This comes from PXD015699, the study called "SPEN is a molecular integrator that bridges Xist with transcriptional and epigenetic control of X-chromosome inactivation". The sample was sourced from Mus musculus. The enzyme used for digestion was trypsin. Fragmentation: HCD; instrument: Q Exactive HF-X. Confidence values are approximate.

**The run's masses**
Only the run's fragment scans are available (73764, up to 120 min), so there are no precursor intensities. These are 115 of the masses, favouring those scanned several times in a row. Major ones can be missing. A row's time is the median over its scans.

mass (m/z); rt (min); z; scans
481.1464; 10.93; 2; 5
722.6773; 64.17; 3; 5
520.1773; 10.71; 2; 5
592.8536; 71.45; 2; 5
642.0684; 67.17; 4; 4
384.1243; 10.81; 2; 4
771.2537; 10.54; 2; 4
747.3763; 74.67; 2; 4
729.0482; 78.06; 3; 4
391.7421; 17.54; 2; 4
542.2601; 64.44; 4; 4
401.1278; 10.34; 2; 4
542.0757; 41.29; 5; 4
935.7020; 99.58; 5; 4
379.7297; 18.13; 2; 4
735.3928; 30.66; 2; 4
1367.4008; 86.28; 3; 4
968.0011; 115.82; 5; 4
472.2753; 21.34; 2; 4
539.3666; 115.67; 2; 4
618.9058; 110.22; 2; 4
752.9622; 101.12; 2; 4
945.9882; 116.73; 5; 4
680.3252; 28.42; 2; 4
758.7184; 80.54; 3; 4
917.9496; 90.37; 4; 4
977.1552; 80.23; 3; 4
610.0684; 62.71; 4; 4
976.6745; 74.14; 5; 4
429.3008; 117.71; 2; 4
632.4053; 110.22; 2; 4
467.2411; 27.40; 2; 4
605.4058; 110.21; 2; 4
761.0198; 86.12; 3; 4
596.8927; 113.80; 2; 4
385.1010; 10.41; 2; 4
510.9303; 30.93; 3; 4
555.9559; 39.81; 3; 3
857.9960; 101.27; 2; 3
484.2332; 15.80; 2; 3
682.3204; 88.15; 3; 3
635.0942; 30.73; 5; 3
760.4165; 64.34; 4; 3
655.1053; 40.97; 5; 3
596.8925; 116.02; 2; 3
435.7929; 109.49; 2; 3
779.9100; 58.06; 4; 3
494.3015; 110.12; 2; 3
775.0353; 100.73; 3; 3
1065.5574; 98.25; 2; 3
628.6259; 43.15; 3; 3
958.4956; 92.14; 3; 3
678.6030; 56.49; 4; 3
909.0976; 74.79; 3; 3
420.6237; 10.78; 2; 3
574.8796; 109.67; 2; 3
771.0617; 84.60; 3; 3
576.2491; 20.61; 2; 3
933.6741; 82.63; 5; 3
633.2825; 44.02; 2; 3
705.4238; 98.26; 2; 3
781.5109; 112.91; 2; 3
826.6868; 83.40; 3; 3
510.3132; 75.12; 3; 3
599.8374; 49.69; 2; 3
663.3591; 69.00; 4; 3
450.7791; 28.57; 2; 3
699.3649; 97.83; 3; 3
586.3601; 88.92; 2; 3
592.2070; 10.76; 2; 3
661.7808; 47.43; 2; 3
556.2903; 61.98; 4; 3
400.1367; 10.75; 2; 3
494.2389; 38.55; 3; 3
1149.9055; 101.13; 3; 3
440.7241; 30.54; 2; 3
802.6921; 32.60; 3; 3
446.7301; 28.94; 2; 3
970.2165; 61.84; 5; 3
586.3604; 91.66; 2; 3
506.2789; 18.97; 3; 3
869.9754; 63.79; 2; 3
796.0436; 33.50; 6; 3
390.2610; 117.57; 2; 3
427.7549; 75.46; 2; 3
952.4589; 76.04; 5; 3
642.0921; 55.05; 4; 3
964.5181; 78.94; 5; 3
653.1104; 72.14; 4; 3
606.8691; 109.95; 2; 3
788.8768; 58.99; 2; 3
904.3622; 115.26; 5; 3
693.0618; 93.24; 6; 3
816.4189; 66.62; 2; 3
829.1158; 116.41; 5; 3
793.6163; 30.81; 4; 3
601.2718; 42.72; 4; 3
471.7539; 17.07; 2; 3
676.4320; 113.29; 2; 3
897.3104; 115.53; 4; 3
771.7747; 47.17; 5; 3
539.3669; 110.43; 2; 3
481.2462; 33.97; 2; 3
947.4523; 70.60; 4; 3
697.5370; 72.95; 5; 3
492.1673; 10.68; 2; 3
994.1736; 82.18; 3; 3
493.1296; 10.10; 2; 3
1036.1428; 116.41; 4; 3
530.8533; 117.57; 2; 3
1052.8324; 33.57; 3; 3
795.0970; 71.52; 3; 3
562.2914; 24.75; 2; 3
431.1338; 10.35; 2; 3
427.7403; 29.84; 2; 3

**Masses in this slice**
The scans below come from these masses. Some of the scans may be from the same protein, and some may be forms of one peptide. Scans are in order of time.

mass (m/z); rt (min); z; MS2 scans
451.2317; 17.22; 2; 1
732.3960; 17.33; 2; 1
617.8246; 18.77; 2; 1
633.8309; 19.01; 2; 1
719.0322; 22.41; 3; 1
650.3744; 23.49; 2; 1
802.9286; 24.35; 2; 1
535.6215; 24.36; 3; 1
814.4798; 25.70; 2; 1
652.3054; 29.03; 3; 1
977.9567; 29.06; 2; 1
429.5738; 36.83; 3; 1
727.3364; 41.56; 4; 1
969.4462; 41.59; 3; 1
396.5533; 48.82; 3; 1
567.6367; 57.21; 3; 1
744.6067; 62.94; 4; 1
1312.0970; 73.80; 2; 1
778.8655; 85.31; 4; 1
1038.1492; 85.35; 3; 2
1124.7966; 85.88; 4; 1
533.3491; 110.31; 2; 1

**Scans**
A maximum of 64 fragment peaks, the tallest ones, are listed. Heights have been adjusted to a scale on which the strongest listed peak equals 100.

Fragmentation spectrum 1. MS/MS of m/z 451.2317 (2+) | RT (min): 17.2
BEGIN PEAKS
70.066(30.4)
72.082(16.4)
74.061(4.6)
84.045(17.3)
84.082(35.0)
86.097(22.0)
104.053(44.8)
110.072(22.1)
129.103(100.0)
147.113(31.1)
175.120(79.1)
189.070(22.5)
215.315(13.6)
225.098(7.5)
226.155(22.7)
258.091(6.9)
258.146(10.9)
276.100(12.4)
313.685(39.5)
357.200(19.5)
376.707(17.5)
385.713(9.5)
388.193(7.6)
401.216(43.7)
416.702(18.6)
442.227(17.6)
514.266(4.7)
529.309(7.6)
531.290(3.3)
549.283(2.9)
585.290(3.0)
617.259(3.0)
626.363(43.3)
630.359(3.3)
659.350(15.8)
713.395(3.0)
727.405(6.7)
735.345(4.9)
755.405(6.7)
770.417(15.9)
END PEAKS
What each peak is:
* 70.066 = imm. P
* 84.045 = imm. E-H2O
* 84.082 = imm. K-NH3
* 104.053 = imm. M
* 175.120 = y1
* 189.070 = b2
* 226.155 = int(PK)
* 258.091 = b3-H2O
* 276.100 = b3
* 313.685 = y5(2+)
* 357.200 = y6(2+)
* 376.707 = y7-H2O(2+)
* 385.713 = y7(2+)
* 401.216 = y3
* 442.227 = p-H2O(2+)
* 529.309 = y4
* 626.363 = y5
* 713.395 = y6
* 770.417 = y7
Best hit: MGSPKPER 99%
From: Zinc finger CCCH domain-containing protein 18 (Zc3h18, Q0P678)

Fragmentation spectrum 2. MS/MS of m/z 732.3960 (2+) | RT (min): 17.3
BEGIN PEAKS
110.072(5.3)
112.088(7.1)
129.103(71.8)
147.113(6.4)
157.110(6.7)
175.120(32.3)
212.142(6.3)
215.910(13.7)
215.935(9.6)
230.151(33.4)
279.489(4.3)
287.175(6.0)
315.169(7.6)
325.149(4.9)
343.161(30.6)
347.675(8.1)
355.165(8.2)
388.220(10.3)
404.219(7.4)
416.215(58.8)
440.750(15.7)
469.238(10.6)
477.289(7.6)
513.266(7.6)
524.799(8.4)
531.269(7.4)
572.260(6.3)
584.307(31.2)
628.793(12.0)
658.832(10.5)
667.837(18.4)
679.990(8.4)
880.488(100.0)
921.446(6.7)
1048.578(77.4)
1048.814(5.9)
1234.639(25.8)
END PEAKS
What each peak is:
* 129.103 = y1-H2O
* 147.113 = y1
* 212.142 = b2-H2O
* 230.151 = b2
* 287.175 = b3
* 315.169 = y3-H2O
* 355.165 = int(GEPA)
* 388.220 = a4
* 404.219 = y4
* 416.215 = b4
* 440.750 = y9(2+)
* 513.266 = b5
* 524.799 = y11(2+)
* 584.307 = b6
* 880.488 = y9
* 1048.578 = y11
* 1234.639 = y13
Best hit: TKGEPAPPPGKAGEK 99%
From: Zinc finger CCCH domain-containing protein 18 (Zc3h18, Q0P678)

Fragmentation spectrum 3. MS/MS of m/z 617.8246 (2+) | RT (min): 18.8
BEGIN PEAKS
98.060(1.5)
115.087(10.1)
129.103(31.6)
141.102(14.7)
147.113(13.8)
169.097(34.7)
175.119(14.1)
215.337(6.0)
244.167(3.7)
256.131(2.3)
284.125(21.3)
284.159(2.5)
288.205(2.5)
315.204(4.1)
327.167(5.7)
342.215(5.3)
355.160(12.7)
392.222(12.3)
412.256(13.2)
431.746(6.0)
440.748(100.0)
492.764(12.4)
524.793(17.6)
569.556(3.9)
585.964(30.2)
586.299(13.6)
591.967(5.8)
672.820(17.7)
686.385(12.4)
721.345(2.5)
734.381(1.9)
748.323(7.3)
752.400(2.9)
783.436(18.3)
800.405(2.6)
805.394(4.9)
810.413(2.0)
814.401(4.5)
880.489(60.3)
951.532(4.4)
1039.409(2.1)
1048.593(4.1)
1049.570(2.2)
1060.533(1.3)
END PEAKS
Against scan 2, the neutral mass is about 229.14 Da lighter. Recurring here: that scan's y1, y9, y9(2+) and y11(2+). Shifted by that mass: scan 2's b5 to 284.125 (b3 here), b6 to 355.160 (b4 here).
What each peak is:
* 129.103 = y1-H2O
* 141.102 = int(PA-CO)
* 147.113 = y1
* 169.097 = int(PA)
* 256.131 = a3
* 284.125 = b3
* 327.167 = a4
* 355.160 = b4
* 392.222 = y8(2+)
* 431.746 = y9-H2O(2+)
* 440.748 = y9(2+)
* 524.793 = y11(2+)
* 686.385 = y7
* 783.436 = y8
* 880.489 = y9
* 951.532 = y10
Best hit: GEPAPPPGKAGEK 99%
From: Zinc finger CCCH domain-containing protein 18 (Zc3h18, Q0P678)

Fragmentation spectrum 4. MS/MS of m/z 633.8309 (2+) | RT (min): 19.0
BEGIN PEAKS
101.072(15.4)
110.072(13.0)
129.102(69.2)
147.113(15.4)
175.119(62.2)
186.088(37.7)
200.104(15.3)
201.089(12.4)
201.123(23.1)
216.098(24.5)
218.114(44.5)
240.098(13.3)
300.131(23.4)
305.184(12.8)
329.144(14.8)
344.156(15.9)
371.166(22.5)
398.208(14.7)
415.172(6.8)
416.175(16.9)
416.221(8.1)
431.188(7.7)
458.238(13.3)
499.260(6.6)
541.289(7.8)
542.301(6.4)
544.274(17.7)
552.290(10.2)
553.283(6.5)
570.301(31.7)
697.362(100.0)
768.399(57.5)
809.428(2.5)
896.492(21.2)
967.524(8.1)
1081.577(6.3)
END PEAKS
What each peak is:
* 101.072 = imm. Q
* 175.119 = y1
* 186.088 = b2
* 300.131 = b3
* 344.156 = y3-NH3
* 371.166 = b4
* 458.238 = y4
* 499.260 = b5
* 541.289 = y11(2+)
* 542.301 = a6
* 552.290 = b6-H2O
* 570.301 = b6
* 697.362 = y7
* 768.399 = y8
* 809.428 = b9
* 896.492 = y9
* 967.524 = y10
* 1081.577 = y11
Best hit: GQNAKAPAAPADR 99%
From: Zinc finger CCCH domain-containing protein 18 (Zc3h18, Q0P678)

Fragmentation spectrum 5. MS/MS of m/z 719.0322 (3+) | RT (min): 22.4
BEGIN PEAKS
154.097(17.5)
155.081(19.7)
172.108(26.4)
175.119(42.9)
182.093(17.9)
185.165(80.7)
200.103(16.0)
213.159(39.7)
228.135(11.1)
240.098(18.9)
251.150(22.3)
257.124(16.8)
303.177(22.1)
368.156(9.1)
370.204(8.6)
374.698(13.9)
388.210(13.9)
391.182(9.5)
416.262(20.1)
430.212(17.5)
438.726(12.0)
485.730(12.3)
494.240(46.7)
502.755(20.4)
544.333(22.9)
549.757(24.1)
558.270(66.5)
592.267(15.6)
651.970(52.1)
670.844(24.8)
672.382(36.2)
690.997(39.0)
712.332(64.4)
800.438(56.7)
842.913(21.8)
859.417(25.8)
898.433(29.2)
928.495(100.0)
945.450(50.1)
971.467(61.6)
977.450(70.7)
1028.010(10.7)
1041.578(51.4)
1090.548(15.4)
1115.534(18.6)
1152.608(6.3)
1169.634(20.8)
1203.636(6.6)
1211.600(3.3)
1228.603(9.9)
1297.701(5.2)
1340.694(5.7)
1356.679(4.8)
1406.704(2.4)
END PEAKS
What each peak is:
* 185.165 = a2
* 213.159 = b2
* 374.698 = y6(2+)
* 430.212 = y7-H2O(2+)
* 670.844 = y11(2+)
* 842.913 = y14(2+)
* 859.417 = y7-H2O
* 898.433 = y15-NH3(2+)
* 971.467 = y16(2+)
* 1028.010 = y17(2+)
* 1090.548 = y9
* 1203.636 = y10
* 1340.694 = y11
* 1406.704 = b12
Best hit: VLEQDTQHIVNEHGHNRK isolated at M+1 90%
From: Reduced expression 2 (Rex2, A2AWF2)

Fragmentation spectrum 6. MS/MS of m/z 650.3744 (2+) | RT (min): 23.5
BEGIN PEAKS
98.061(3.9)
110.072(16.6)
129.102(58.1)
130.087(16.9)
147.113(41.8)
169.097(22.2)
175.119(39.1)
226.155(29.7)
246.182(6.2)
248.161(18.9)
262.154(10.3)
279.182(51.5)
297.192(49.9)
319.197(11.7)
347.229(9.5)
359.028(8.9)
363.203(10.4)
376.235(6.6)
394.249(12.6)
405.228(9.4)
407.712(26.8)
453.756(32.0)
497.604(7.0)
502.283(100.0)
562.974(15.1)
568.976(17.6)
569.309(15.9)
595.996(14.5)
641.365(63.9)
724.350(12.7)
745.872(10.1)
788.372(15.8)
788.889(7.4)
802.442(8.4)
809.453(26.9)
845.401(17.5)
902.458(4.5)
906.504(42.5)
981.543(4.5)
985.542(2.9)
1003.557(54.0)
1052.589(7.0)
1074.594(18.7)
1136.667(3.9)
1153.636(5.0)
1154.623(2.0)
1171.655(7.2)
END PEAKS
What each peak is:
* 129.102 = y1-H2O
* 130.087 = y1-NH3
* 147.113 = y1
* 169.097 = int(PA)
* 226.155 = b2
* 248.161 = y2
* 279.182 = b3-H2O
* 297.192 = b3
* 319.197 = y3
* 363.203 = int(PAPP)
* 376.235 = b4-H2O
* 394.249 = b4
* 405.228 = y8(2+)
* 453.756 = y9(2+)
* 502.283 = y10(2+)
* 641.365 = y6
* 809.453 = y8
* 906.504 = y9
* 981.543 = b10
* 985.542 = y10-H2O
* 1003.557 = y10
* 1052.589 = b11
* 1074.594 = y11
* 1153.636 = b12
* 1154.623 = y12-NH3
* 1171.655 = y12
Best hit: KPAPPPAPPQATK 99%
From: Zinc finger CCCH domain-containing protein 18 (Zc3h18, Q0P678)

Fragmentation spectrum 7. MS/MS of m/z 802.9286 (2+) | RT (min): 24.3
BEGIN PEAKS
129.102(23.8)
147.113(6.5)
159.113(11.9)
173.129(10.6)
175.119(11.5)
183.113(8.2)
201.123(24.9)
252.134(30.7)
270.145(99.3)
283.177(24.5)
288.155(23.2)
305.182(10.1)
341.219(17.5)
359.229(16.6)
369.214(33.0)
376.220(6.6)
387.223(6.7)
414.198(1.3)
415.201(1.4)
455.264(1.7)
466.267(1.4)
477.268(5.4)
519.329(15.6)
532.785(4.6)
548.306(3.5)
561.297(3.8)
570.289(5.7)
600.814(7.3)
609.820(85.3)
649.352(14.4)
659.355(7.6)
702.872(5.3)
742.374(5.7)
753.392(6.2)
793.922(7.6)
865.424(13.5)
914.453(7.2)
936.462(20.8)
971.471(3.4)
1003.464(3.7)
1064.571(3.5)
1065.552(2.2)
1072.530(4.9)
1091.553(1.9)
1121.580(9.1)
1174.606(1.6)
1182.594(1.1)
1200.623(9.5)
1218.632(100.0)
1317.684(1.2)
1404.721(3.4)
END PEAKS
What each peak is:
* 129.102 = y1-H2O
* 147.113 = y1
* 173.129 = a2
* 183.113 = b2-H2O
* 201.123 = b2
* 270.145 = b3-H2O
* 283.177 = int(PGK)
* 288.155 = b3
* 305.182 = y3
* 359.229 = a4
* 369.214 = b4-H2O
* 376.220 = y4
* 387.223 = b4
* 455.264 = int(PGKAT)
* 466.267 = b5-H2O
* 477.268 = y5
* 532.785 = y11(2+)
* 548.306 = y6
* 561.297 = y12(2+)
* 570.289 = int(PGKATD)
* 600.814 = y13-H2O(2+)
* 609.820 = y13(2+)
* 649.352 = y7
* 659.355 = y14(2+)
* 702.872 = y15(2+)
* 753.392 = y16(2+)
* 793.922 = p-H2O(2+)
* 865.424 = y9
* 936.462 = y10
* 1064.571 = y11
* 1121.580 = y12
* 1200.623 = y13-H2O
* 1218.632 = y13
* 1317.684 = y14
* 1404.721 = y15
Best hit: VTSVPGKATDTATAGTK 99%
From: Zinc finger CCCH domain-containing protein 18 (Zc3h18, Q0P678)

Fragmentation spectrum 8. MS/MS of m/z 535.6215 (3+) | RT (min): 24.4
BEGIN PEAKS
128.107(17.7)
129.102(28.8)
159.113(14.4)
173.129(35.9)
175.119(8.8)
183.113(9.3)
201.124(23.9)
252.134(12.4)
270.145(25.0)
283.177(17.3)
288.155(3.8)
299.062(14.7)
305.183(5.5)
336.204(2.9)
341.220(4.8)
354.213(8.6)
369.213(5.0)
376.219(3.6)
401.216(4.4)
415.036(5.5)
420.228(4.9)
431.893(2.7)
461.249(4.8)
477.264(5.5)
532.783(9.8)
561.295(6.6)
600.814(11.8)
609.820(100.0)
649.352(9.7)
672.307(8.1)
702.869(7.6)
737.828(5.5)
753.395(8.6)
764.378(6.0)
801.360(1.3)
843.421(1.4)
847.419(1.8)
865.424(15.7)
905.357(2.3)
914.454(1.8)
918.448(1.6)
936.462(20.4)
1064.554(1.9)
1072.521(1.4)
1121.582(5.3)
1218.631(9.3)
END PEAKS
The same neutral mass as scan 7, at another charge and at about the same time. Shared peaks include that scan's y11, y11(2+), y12, y12(2+), y13, y13(2+), y15(2+) and y16(2+).
What each peak is:
* 129.102 = y1-H2O
* 173.129 = a2
* 183.113 = b2-H2O
* 201.124 = b2
* 270.145 = b3-H2O
* 283.177 = int(PGK)
* 288.155 = b3
* 305.183 = y3
* 354.213 = int(PGKA)
* 369.213 = b4-H2O
* 376.219 = y4
* 477.264 = y5
* 532.783 = y11(2+)
* 561.295 = y12(2+)
* 600.814 = y13-H2O(2+)
* 609.820 = y13(2+)
* 649.352 = y7
* 702.869 = y15(2+)
* 753.395 = y16(2+)
* 764.378 = y8
* 847.419 = y9-H2O
* 865.424 = y9
* 918.448 = y10-H2O
* 936.462 = y10
* 1064.554 = y11
* 1121.582 = y12
* 1218.631 = y13
Best hit: VTSVPGKATDTATAGTK 99%
From: Zinc finger CCCH domain-containing protein 18 (Zc3h18, Q0P678)

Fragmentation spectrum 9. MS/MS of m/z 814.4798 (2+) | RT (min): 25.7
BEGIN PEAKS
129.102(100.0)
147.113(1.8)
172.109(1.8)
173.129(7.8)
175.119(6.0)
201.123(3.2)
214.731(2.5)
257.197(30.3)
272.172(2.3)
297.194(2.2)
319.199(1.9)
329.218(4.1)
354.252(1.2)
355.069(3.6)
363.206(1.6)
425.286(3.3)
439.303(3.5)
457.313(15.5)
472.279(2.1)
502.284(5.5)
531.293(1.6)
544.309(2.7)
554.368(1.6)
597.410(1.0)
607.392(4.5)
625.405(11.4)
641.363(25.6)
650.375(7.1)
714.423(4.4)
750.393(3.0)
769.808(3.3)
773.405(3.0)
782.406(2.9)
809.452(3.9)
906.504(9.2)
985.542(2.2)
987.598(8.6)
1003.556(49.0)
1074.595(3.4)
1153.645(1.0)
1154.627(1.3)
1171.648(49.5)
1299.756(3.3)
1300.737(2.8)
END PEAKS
Compared with scan 6, the neutral mass is about 328.21 Da heavier. The peaks in common include that scan's y3, y6, y8, y9, y10, y10(2+), y11 and y12. Shifted by that mass: that scan's b2 to 554.368 (b5 here), b3 to 625.405 (b6 here).
What each peak is:
* 129.102 = y1-H2O
* 147.113 = y1
* 173.129 = a2
* 201.123 = b2
* 257.197 = int(KK)
* 297.194 = int(KPA)
* 319.199 = y3
* 329.218 = b3
* 354.252 = int(KKP)
* 363.206 = int(PAPP)
* 425.286 = int(KKPA)
* 439.303 = b4-H2O
* 457.313 = b4
* 502.284 = y10(2+)
* 531.293 = int(PAPPPA)
* 544.309 = y5
* 554.368 = b5
* 597.410 = a6
* 607.392 = b6-H2O
* 625.405 = b6
* 641.363 = y6
* 650.375 = y13(2+)
* 714.423 = y14(2+)
* 809.452 = y8
* 906.504 = y9
* 985.542 = y10-H2O
* 987.598 = b10
* 1003.556 = y10
* 1074.595 = y11
* 1153.645 = y12-H2O
* 1154.627 = y12-NH3
* 1171.648 = y12
Best hit: SIKKPAPPPAPPQATK 99%
From: Zinc finger CCCH domain-containing protein 18 (Zc3h18, Q0P678)

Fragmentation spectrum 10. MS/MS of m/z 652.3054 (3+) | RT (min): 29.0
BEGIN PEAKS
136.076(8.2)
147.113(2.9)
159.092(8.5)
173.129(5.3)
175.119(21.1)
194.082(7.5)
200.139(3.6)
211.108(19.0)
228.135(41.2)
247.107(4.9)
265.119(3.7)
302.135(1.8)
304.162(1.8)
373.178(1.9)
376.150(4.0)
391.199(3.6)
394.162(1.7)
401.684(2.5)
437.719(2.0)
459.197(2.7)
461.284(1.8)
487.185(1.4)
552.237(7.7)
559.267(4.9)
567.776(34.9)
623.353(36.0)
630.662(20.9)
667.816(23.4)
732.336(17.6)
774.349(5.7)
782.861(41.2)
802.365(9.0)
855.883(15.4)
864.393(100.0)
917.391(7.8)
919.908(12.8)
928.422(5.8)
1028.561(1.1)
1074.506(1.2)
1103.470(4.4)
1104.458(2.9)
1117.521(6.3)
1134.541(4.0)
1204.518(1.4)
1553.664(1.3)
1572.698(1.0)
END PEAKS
What each peak is:
* 136.076 = imm. Y
* 175.119 = y1
* 200.139 = a2
* 211.108 = b2-NH3
* 228.135 = b2
* 247.107 = int(YT-H2O)
* 265.119 = int(YT)
* 302.135 = int(TEA)
* 304.162 = y2
* 376.150 = int(YTE-H2O)
* 391.199 = b3
* 394.162 = int(YTE)
* 437.719 = y6(2+)
* 559.267 = y8-NH3(2+)
* 567.776 = y8(2+)
* 667.816 = y10(2+)
* 732.336 = y11(2+)
* 774.349 = y12-NH3(2+)
* 782.861 = y12(2+)
* 855.883 = y13-NH3(2+)
* 864.393 = y13(2+)
* 919.908 = y14-NH3(2+)
* 928.422 = y14(2+)
* 1117.521 = y8-NH3
* 1134.541 = y8
Best hit: VQYTEAEPYHNYRER 99%
From: Zinc finger CCCH domain-containing protein 18 (Zc3h18, Q0P678)

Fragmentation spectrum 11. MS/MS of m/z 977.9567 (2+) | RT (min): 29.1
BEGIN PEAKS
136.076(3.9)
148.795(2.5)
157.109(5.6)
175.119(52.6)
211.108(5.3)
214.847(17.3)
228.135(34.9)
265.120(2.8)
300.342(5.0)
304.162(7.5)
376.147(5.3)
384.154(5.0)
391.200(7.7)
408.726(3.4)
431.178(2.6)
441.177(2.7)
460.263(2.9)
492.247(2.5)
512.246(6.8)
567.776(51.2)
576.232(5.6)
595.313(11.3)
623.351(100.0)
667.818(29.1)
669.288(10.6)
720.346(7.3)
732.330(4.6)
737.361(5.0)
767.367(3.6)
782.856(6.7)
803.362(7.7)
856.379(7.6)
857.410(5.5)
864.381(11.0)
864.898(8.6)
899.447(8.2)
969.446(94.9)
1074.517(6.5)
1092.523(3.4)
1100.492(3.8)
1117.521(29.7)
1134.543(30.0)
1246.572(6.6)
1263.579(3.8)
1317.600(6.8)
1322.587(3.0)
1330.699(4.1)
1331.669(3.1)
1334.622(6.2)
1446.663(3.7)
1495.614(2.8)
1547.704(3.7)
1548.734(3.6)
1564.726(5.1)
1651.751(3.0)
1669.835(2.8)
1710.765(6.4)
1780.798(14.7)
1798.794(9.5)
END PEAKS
The same neutral mass as scan 10, at another charge and at about the same time. Shared peaks include scan 10's y1, y2, y8, y8(2+), y10(2+), y11(2+), y12(2+) and y13(2+).
What each peak is:
* 136.076 = imm. Y
* 157.109 = y1-H2O
* 175.119 = y1
* 211.108 = b2-NH3
* 228.135 = b2
* 265.120 = int(YT)
* 304.162 = y2
* 391.200 = b3
* 431.178 = int(TEAE)
* 460.263 = y3
* 492.247 = b4
* 567.776 = y8(2+)
* 667.818 = y10(2+)
* 720.346 = y5-NH3
* 732.330 = y11(2+)
* 737.361 = y5
* 782.856 = y12(2+)
* 803.362 = b7-H2O
* 857.410 = y6-NH3
* 864.381 = y13(2+)
* 969.446 = p-NH3(2+)
* 1117.521 = y8-NH3
* 1134.543 = y8
* 1246.572 = y9-NH3
* 1263.579 = y9
* 1317.600 = y10-NH3
* 1334.622 = y10
* 1446.663 = y11-NH3
* 1547.704 = y12-NH3
* 1564.726 = y12
* 1651.751 = b13
* 1710.765 = y13-NH3
* 1780.798 = b14
Best hit: VQYTEAEPYHNYRER 99%
From: Zinc finger CCCH domain-containing protein 18 (Zc3h18, Q0P678)

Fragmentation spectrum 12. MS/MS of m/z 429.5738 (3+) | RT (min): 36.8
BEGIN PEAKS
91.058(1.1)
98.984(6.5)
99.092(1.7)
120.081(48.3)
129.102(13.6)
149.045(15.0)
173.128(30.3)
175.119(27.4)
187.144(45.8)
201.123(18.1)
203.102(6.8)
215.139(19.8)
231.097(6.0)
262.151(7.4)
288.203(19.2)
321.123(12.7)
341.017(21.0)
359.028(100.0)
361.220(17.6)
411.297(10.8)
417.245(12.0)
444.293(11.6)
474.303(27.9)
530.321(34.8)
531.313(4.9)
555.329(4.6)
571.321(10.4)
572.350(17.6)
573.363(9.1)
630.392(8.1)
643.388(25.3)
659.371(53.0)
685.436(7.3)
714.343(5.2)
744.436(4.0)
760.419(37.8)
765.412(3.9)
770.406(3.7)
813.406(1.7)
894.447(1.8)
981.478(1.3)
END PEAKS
What each peak is:
* 175.119 = y1
* 262.151 = y2
* 361.220 = y3
* 474.303 = y4
* 714.343 = b6
* 813.406 = b7
Best hit: NKNLDEVLVSR 90%
From: Reduced expression 2 (Rex2, A2AWF2)

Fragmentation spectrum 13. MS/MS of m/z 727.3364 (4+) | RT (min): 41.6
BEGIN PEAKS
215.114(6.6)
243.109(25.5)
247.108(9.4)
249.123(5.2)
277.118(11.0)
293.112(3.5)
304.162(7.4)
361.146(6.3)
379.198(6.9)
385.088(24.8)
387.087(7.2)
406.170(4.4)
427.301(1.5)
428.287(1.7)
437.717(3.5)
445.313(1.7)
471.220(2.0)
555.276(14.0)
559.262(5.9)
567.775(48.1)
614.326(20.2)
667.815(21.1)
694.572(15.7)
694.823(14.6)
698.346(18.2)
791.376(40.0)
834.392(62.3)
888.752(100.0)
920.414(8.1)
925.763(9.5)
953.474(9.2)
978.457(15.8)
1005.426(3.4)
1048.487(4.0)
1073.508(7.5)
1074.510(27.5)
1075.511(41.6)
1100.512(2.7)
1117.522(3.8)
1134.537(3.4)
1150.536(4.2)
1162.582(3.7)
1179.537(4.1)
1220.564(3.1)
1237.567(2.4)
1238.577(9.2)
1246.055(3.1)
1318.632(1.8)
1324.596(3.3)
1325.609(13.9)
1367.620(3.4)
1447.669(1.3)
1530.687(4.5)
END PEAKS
Against scan 11, the neutral mass is about 951.42 Da heavier. The peaks in common include scan 11's y2, y8, y8(2+) and y10(2+).
What each peak is:
* 215.114 = a3
* 243.109 = b3
* 293.112 = int(YE)
* 304.162 = y2
* 406.170 = b4
* 437.717 = y6(2+)
* 559.262 = y8-NH3(2+)
* 567.775 = y8(2+)
* 667.815 = y10(2+)
* 791.376 = y18(3+)
* 834.392 = y19(3+)
* 888.752 = y20(3+)
* 1117.522 = y8-NH3
* 1134.537 = y8
* 1324.596 = b11-H2O
Best hit: GGQYENFRVQYTEAEPYHNYRER 90%
From: Zinc finger CCCH domain-containing protein 18 (Zc3h18, Q0P678)

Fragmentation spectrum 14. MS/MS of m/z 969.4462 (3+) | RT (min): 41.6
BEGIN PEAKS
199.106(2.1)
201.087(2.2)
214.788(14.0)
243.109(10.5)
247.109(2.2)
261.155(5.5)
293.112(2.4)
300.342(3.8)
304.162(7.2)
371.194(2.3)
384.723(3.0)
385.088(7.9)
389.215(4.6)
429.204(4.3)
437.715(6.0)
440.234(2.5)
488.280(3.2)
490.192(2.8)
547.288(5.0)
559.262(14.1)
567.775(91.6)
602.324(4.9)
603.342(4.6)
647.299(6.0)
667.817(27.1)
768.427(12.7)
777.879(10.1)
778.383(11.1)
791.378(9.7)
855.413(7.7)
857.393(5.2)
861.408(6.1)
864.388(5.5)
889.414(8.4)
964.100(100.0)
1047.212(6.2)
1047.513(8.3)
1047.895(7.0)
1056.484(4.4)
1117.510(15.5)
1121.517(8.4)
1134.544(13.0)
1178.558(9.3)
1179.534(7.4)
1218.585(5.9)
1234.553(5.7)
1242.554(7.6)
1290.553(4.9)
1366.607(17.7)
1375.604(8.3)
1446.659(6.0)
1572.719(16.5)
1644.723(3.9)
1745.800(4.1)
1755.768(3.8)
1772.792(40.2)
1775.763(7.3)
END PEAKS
The same neutral mass as scan 13, in a different charge state and at about the same time. The peaks in common include that scan's b3, y2, y6(2+), y8, y8(2+) and y10(2+).
What each peak is:
* 201.087 = int(EA)
* 243.109 = b3
* 293.112 = int(YE)
* 304.162 = y2
* 429.204 = y6-NH3(2+)
* 437.715 = y6(2+)
* 559.262 = y8-NH3(2+)
* 567.775 = y8(2+)
* 667.817 = y10(2+)
* 857.393 = y6-NH3
* 864.388 = y13(2+)
* 1117.510 = y8-NH3
* 1134.544 = y8
* 1242.554 = y19-NH3(2+)
* 1366.607 = b22(2+)
* 1446.659 = y11-NH3
* 1572.719 = b13
* 1755.768 = b15-NH3
* 1772.792 = b15
Best hit: GGQYENFRVQYTEAEPYHNYRER 90%
From: Zinc finger CCCH domain-containing protein 18 (Zc3h18, Q0P678)

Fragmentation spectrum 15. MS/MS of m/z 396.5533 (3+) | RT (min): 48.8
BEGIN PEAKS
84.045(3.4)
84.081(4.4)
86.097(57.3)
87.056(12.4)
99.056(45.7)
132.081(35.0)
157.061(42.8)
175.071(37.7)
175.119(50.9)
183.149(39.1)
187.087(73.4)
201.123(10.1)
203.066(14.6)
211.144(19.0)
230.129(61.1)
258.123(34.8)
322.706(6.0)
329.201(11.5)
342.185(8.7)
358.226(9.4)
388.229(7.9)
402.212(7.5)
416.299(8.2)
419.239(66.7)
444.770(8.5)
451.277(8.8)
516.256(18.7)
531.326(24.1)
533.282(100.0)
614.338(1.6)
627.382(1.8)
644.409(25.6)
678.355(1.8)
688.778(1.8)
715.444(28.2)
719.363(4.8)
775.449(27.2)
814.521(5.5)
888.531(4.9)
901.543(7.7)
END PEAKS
What each peak is:
* 84.081 = imm. K-NH3
* 86.097 = imm. L/I
* 175.071 = a2
* 175.119 = y1
* 203.066 = b2
* 322.706 = y5(2+)
* 329.201 = y8(3+)
* 342.185 = int(PIM)
* 388.229 = y6(2+)
* 444.770 = y7(2+)
* 531.326 = y4
* 627.382 = y5-NH3
* 644.409 = y5
* 775.449 = y6
* 888.531 = y7
Best hit: SDPIMLLKDR 99%
From: Pyruvate dehydrogenase E1 component subunit alpha, somatic form, mitochondrial (Pdha1, P35486)

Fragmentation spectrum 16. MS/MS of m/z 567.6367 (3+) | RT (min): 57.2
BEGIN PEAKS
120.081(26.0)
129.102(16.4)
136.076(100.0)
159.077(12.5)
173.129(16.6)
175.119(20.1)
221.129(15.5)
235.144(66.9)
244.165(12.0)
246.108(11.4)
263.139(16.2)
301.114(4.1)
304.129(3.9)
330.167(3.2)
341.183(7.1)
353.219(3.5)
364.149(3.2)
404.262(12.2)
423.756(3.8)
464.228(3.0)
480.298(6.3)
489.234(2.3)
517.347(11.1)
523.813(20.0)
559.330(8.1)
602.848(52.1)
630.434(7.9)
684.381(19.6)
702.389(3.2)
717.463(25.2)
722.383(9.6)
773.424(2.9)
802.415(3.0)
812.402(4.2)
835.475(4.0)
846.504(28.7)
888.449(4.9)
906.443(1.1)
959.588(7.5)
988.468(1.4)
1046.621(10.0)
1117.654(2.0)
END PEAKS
What each peak is: nothing assigned
Best hit: no reliable match

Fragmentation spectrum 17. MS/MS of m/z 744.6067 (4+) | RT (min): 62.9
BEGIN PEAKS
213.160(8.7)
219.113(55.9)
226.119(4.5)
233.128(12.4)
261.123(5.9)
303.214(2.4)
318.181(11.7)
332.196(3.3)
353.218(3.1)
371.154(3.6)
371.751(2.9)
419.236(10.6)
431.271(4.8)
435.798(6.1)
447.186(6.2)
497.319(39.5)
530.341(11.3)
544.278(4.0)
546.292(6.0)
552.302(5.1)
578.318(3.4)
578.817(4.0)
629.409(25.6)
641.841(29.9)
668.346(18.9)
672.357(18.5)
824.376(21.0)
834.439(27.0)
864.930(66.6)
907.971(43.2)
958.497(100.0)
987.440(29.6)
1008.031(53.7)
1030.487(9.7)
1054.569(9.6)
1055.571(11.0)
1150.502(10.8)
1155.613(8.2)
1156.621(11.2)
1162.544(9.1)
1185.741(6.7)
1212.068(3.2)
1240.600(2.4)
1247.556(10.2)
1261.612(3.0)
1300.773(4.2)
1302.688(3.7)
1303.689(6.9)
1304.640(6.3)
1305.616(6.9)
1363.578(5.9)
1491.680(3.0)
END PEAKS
What each peak is:
* 226.119 = b4-NH3(2+)
* 447.186 = int(PYAD)
* 546.292 = y4
* 641.841 = b11(2+)
* 824.376 = y6
* 864.930 = b15(2+)
* 987.440 = y7
* 1150.502 = y8
* 1247.556 = y9
Best hit: VPRDVRDTTLEPYADPYYDYEIER 90%
From: Zinc finger CCCH domain-containing protein 18 (Zc3h18, Q0P678)

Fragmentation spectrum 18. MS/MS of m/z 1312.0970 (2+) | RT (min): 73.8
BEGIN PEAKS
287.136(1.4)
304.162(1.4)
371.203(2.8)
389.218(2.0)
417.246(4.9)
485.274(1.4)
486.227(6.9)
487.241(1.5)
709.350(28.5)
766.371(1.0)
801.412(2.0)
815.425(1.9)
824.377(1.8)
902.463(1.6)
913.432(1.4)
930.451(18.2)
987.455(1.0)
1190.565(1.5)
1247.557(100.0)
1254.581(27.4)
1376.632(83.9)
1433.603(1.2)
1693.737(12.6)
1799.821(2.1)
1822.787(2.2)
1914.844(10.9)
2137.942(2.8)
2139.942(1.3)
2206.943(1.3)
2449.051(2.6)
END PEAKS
Compared with scan 17, the neutral mass is about 352.22 Da lighter. Recurring here: scan 17's y6, y7 and y9.
What each peak is:
* 287.136 = y2-NH3
* 304.162 = y2
* 371.203 = b3
* 417.246 = y3
* 486.227 = b4
* 709.350 = y5
* 801.412 = b7
* 824.377 = y6
* 902.463 = a8
* 913.432 = b8-NH3
* 930.451 = b8
* 987.455 = y7
* 1190.565 = b10
* 1247.557 = y9
* 1254.581 = y20(2+)
* 1376.632 = b12
* 1433.603 = y11
* 1693.737 = y13
* 1799.821 = b15
* 1822.787 = y14
* 1914.844 = b16
* 2137.942 = y17
* 2206.943 = b18
* 2449.051 = b20
Best hit: DVRDTTLEPYADPYYDYEIER 99%
From: Zinc finger CCCH domain-containing protein 18 (Zc3h18, Q0P678)

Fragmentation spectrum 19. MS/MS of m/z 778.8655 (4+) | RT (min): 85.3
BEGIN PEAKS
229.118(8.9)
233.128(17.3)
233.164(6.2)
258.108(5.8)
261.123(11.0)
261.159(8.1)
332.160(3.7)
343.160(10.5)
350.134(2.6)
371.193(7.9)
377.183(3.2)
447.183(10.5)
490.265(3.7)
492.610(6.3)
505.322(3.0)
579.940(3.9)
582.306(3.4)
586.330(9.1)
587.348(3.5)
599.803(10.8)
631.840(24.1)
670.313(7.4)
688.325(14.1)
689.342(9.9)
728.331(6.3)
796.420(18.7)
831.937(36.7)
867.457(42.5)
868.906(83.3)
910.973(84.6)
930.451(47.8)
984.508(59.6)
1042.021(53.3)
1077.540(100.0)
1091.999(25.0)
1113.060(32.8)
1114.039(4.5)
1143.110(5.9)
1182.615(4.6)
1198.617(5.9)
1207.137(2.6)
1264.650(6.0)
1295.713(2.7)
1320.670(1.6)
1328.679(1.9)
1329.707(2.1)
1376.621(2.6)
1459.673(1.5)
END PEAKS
What each peak is:
* 332.160 = int(PYA)
* 350.134 = int(YAD)
* 599.803 = y8(2+)
* 670.313 = b6-H2O
* 688.325 = b6
* 728.331 = y16(3+)
* 868.906 = y12(2+)
* 930.451 = b8
* 1091.999 = y16(2+)
* 1376.621 = b12
* 1459.673 = y10-NH3
Best hit: DVRDTTLEPYADPYYDYEIERFWR 60%
From: Zinc finger CCCH domain-containing protein 18 (Zc3h18, Q0P678), if the peptide is right

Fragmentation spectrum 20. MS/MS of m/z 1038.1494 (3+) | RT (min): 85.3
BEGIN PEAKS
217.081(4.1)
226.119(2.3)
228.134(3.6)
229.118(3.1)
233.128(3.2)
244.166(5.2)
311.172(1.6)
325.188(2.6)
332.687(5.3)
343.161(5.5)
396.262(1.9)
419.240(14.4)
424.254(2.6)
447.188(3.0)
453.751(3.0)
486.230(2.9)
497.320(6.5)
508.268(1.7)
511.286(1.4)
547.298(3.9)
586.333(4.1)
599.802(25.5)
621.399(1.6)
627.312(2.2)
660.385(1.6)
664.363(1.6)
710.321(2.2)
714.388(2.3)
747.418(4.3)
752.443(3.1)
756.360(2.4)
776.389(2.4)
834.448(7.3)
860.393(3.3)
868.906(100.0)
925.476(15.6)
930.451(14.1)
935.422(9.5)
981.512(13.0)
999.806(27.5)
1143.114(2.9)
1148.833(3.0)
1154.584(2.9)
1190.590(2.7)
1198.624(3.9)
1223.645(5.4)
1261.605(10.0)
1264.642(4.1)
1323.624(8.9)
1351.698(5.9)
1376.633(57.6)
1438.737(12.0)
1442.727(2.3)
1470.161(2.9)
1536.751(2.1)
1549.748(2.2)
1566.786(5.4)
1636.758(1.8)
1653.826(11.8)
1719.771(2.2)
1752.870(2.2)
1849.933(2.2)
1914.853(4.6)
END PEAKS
Relative to scan 18, this peptide measures about 489.25 Da heavier. Shared peaks include that scan's b4, b8, b12 and b16.
What each peak is:
* 217.081 = int(DT)
* 332.687 = y4(2+)
* 447.188 = int(PYAD)
* 453.751 = y6(2+)
* 486.230 = b4
* 508.268 = y3
* 599.802 = y8(2+)
* 664.363 = y4
* 776.389 = y5-NH3
* 860.393 = y12-NH3(2+)
* 868.906 = y12(2+)
* 930.451 = b8
* 999.806 = y23(3+)
* 1261.605 = b11
* 1376.633 = b12
* 1636.758 = b14
* 1719.771 = y12-NH3
* 1914.853 = b16
Best hit: DVRDTTLEPYADPYYDYEIERFWR 90%
From: Zinc finger CCCH domain-containing protein 18 (Zc3h18, Q0P678)

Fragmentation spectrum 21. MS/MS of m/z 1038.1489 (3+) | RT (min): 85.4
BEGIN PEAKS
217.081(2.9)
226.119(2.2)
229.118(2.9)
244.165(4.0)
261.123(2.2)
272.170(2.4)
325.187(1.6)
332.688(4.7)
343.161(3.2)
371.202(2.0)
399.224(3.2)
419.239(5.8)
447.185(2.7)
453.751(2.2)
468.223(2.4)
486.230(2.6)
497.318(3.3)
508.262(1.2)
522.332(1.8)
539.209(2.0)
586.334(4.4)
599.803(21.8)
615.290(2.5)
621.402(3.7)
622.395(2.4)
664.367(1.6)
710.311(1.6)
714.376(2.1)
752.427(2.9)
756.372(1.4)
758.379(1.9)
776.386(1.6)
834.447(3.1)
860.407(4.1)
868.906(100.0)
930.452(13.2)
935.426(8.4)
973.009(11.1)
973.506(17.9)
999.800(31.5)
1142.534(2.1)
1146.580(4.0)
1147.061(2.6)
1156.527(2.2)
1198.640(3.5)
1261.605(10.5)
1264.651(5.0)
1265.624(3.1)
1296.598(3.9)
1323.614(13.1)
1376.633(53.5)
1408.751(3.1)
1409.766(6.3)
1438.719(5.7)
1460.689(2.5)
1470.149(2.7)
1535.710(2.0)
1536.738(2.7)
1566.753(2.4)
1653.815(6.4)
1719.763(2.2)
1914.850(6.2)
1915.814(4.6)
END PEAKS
The same precursor as scan 20 and at about the same time. Shared peaks include that scan's b16, y3, y4, y4(2+), y6(2+), y8(2+), y12(2+) and y23(3+).
What each peak is:
* 217.081 = int(DT)
* 261.123 = int(PY)
* 332.688 = y4(2+)
* 371.202 = b3
* 447.185 = int(PYAD)
* 453.751 = y6(2+)
* 468.223 = b4-H2O
* 486.230 = b4
* 508.262 = y3
* 599.803 = y8(2+)
* 664.367 = y4
* 776.386 = y5-NH3
* 868.906 = y12(2+)
* 930.452 = b8
* 999.800 = y23(3+)
* 1156.527 = y17(2+)
* 1261.605 = b11
* 1296.598 = y9-NH3
* 1376.633 = b12
* 1914.850 = b16
Best hit: DVRDTTLEPYADPYYDYEIERFWR 90%
From: Zinc finger CCCH domain-containing protein 18 (Zc3h18, Q0P678)

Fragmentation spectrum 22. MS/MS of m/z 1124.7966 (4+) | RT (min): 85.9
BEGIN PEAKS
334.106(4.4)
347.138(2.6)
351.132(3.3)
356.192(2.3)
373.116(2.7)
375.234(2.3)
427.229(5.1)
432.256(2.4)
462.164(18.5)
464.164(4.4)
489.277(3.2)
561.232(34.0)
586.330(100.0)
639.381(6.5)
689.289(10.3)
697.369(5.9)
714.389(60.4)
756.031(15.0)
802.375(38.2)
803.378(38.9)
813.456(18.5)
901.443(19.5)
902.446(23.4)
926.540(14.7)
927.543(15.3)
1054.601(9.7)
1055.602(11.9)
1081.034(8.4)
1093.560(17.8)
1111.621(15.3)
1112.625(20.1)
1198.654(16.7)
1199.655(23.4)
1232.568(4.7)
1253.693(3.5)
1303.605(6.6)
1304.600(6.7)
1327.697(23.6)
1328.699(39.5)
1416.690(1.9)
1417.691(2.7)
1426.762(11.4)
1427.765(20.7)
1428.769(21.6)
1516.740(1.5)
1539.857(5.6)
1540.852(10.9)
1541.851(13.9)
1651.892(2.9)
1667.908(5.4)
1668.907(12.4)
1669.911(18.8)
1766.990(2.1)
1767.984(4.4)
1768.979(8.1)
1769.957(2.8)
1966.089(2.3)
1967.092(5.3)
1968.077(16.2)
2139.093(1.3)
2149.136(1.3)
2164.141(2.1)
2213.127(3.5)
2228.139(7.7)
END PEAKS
What each peak is: nothing assigned
Best hit: no peptide assigned

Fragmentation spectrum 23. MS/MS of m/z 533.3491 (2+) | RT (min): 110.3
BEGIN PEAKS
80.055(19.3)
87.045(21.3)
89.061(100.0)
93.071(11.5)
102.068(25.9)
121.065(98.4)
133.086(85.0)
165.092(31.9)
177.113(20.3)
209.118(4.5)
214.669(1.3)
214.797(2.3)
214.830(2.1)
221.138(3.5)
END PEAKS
What each peak is: nothing assigned
Best hit: unknown

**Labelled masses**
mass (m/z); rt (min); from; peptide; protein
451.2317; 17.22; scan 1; MGSPKPER; Zc3h18
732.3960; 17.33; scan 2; TKGEPAPPPGKAGEK; Zc3h18
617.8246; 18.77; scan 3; GEPAPPPGKAGEK; Zc3h18
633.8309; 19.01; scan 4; GQNAKAPAAPADR; Zc3h18
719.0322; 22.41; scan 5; VLEQDTQHIVNEHGHNRK isolated at M+1; Rex2
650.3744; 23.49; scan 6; KPAPPPAPPQATK; Zc3h18
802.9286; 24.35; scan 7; VTSVPGKATDTATAGTK; Zc3h18
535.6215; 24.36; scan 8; VTSVPGKATDTATAGTK; Zc3h18
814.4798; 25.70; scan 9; SIKKPAPPPAPPQATK; Zc3h18
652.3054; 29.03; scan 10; VQYTEAEPYHNYRER; Zc3h18
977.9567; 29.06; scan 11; VQYTEAEPYHNYRER; Zc3h18
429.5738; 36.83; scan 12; NKNLDEVLVSR; Rex2
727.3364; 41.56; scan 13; GGQYENFRVQYTEAEPYHNYRER; Zc3h18
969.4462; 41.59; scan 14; GGQYENFRVQYTEAEPYHNYRER; Zc3h18
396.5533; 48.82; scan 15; SDPIMLLKDR; Pdha1
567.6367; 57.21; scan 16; unlabelled; -
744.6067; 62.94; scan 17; VPRDVRDTTLEPYADPYYDYEIER; Zc3h18
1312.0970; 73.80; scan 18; DVRDTTLEPYADPYYDYEIER; Zc3h18
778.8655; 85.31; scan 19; DVRDTTLEPYADPYYDYEIERFWR (uncertain); Zc3h18, if the peptide is right
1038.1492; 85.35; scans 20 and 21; DVRDTTLEPYADPYYDYEIERFWR; Zc3h18
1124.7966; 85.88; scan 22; unlabelled; -
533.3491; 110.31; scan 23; unlabelled; -

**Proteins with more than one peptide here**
- Scans 1, 2, 3, 4, 6, 7, 8, 9, 10, 11, 13, 14, 17, 18, 20 and 21: 12 peptides of Zinc finger CCCH domain-containing protein 18 (Zc3h18, Q0P678). These scans cover residues 351-400, 617-647, 861-868, 871-883 and 897-913 of its 948 residues. Scan 19 may belong here too.
- Scans 5 and 12: 2 peptides of Reduced expression 2 (Rex2, A2AWF2). These scans cover residues 81-98 and 176-186 of its 685 residues.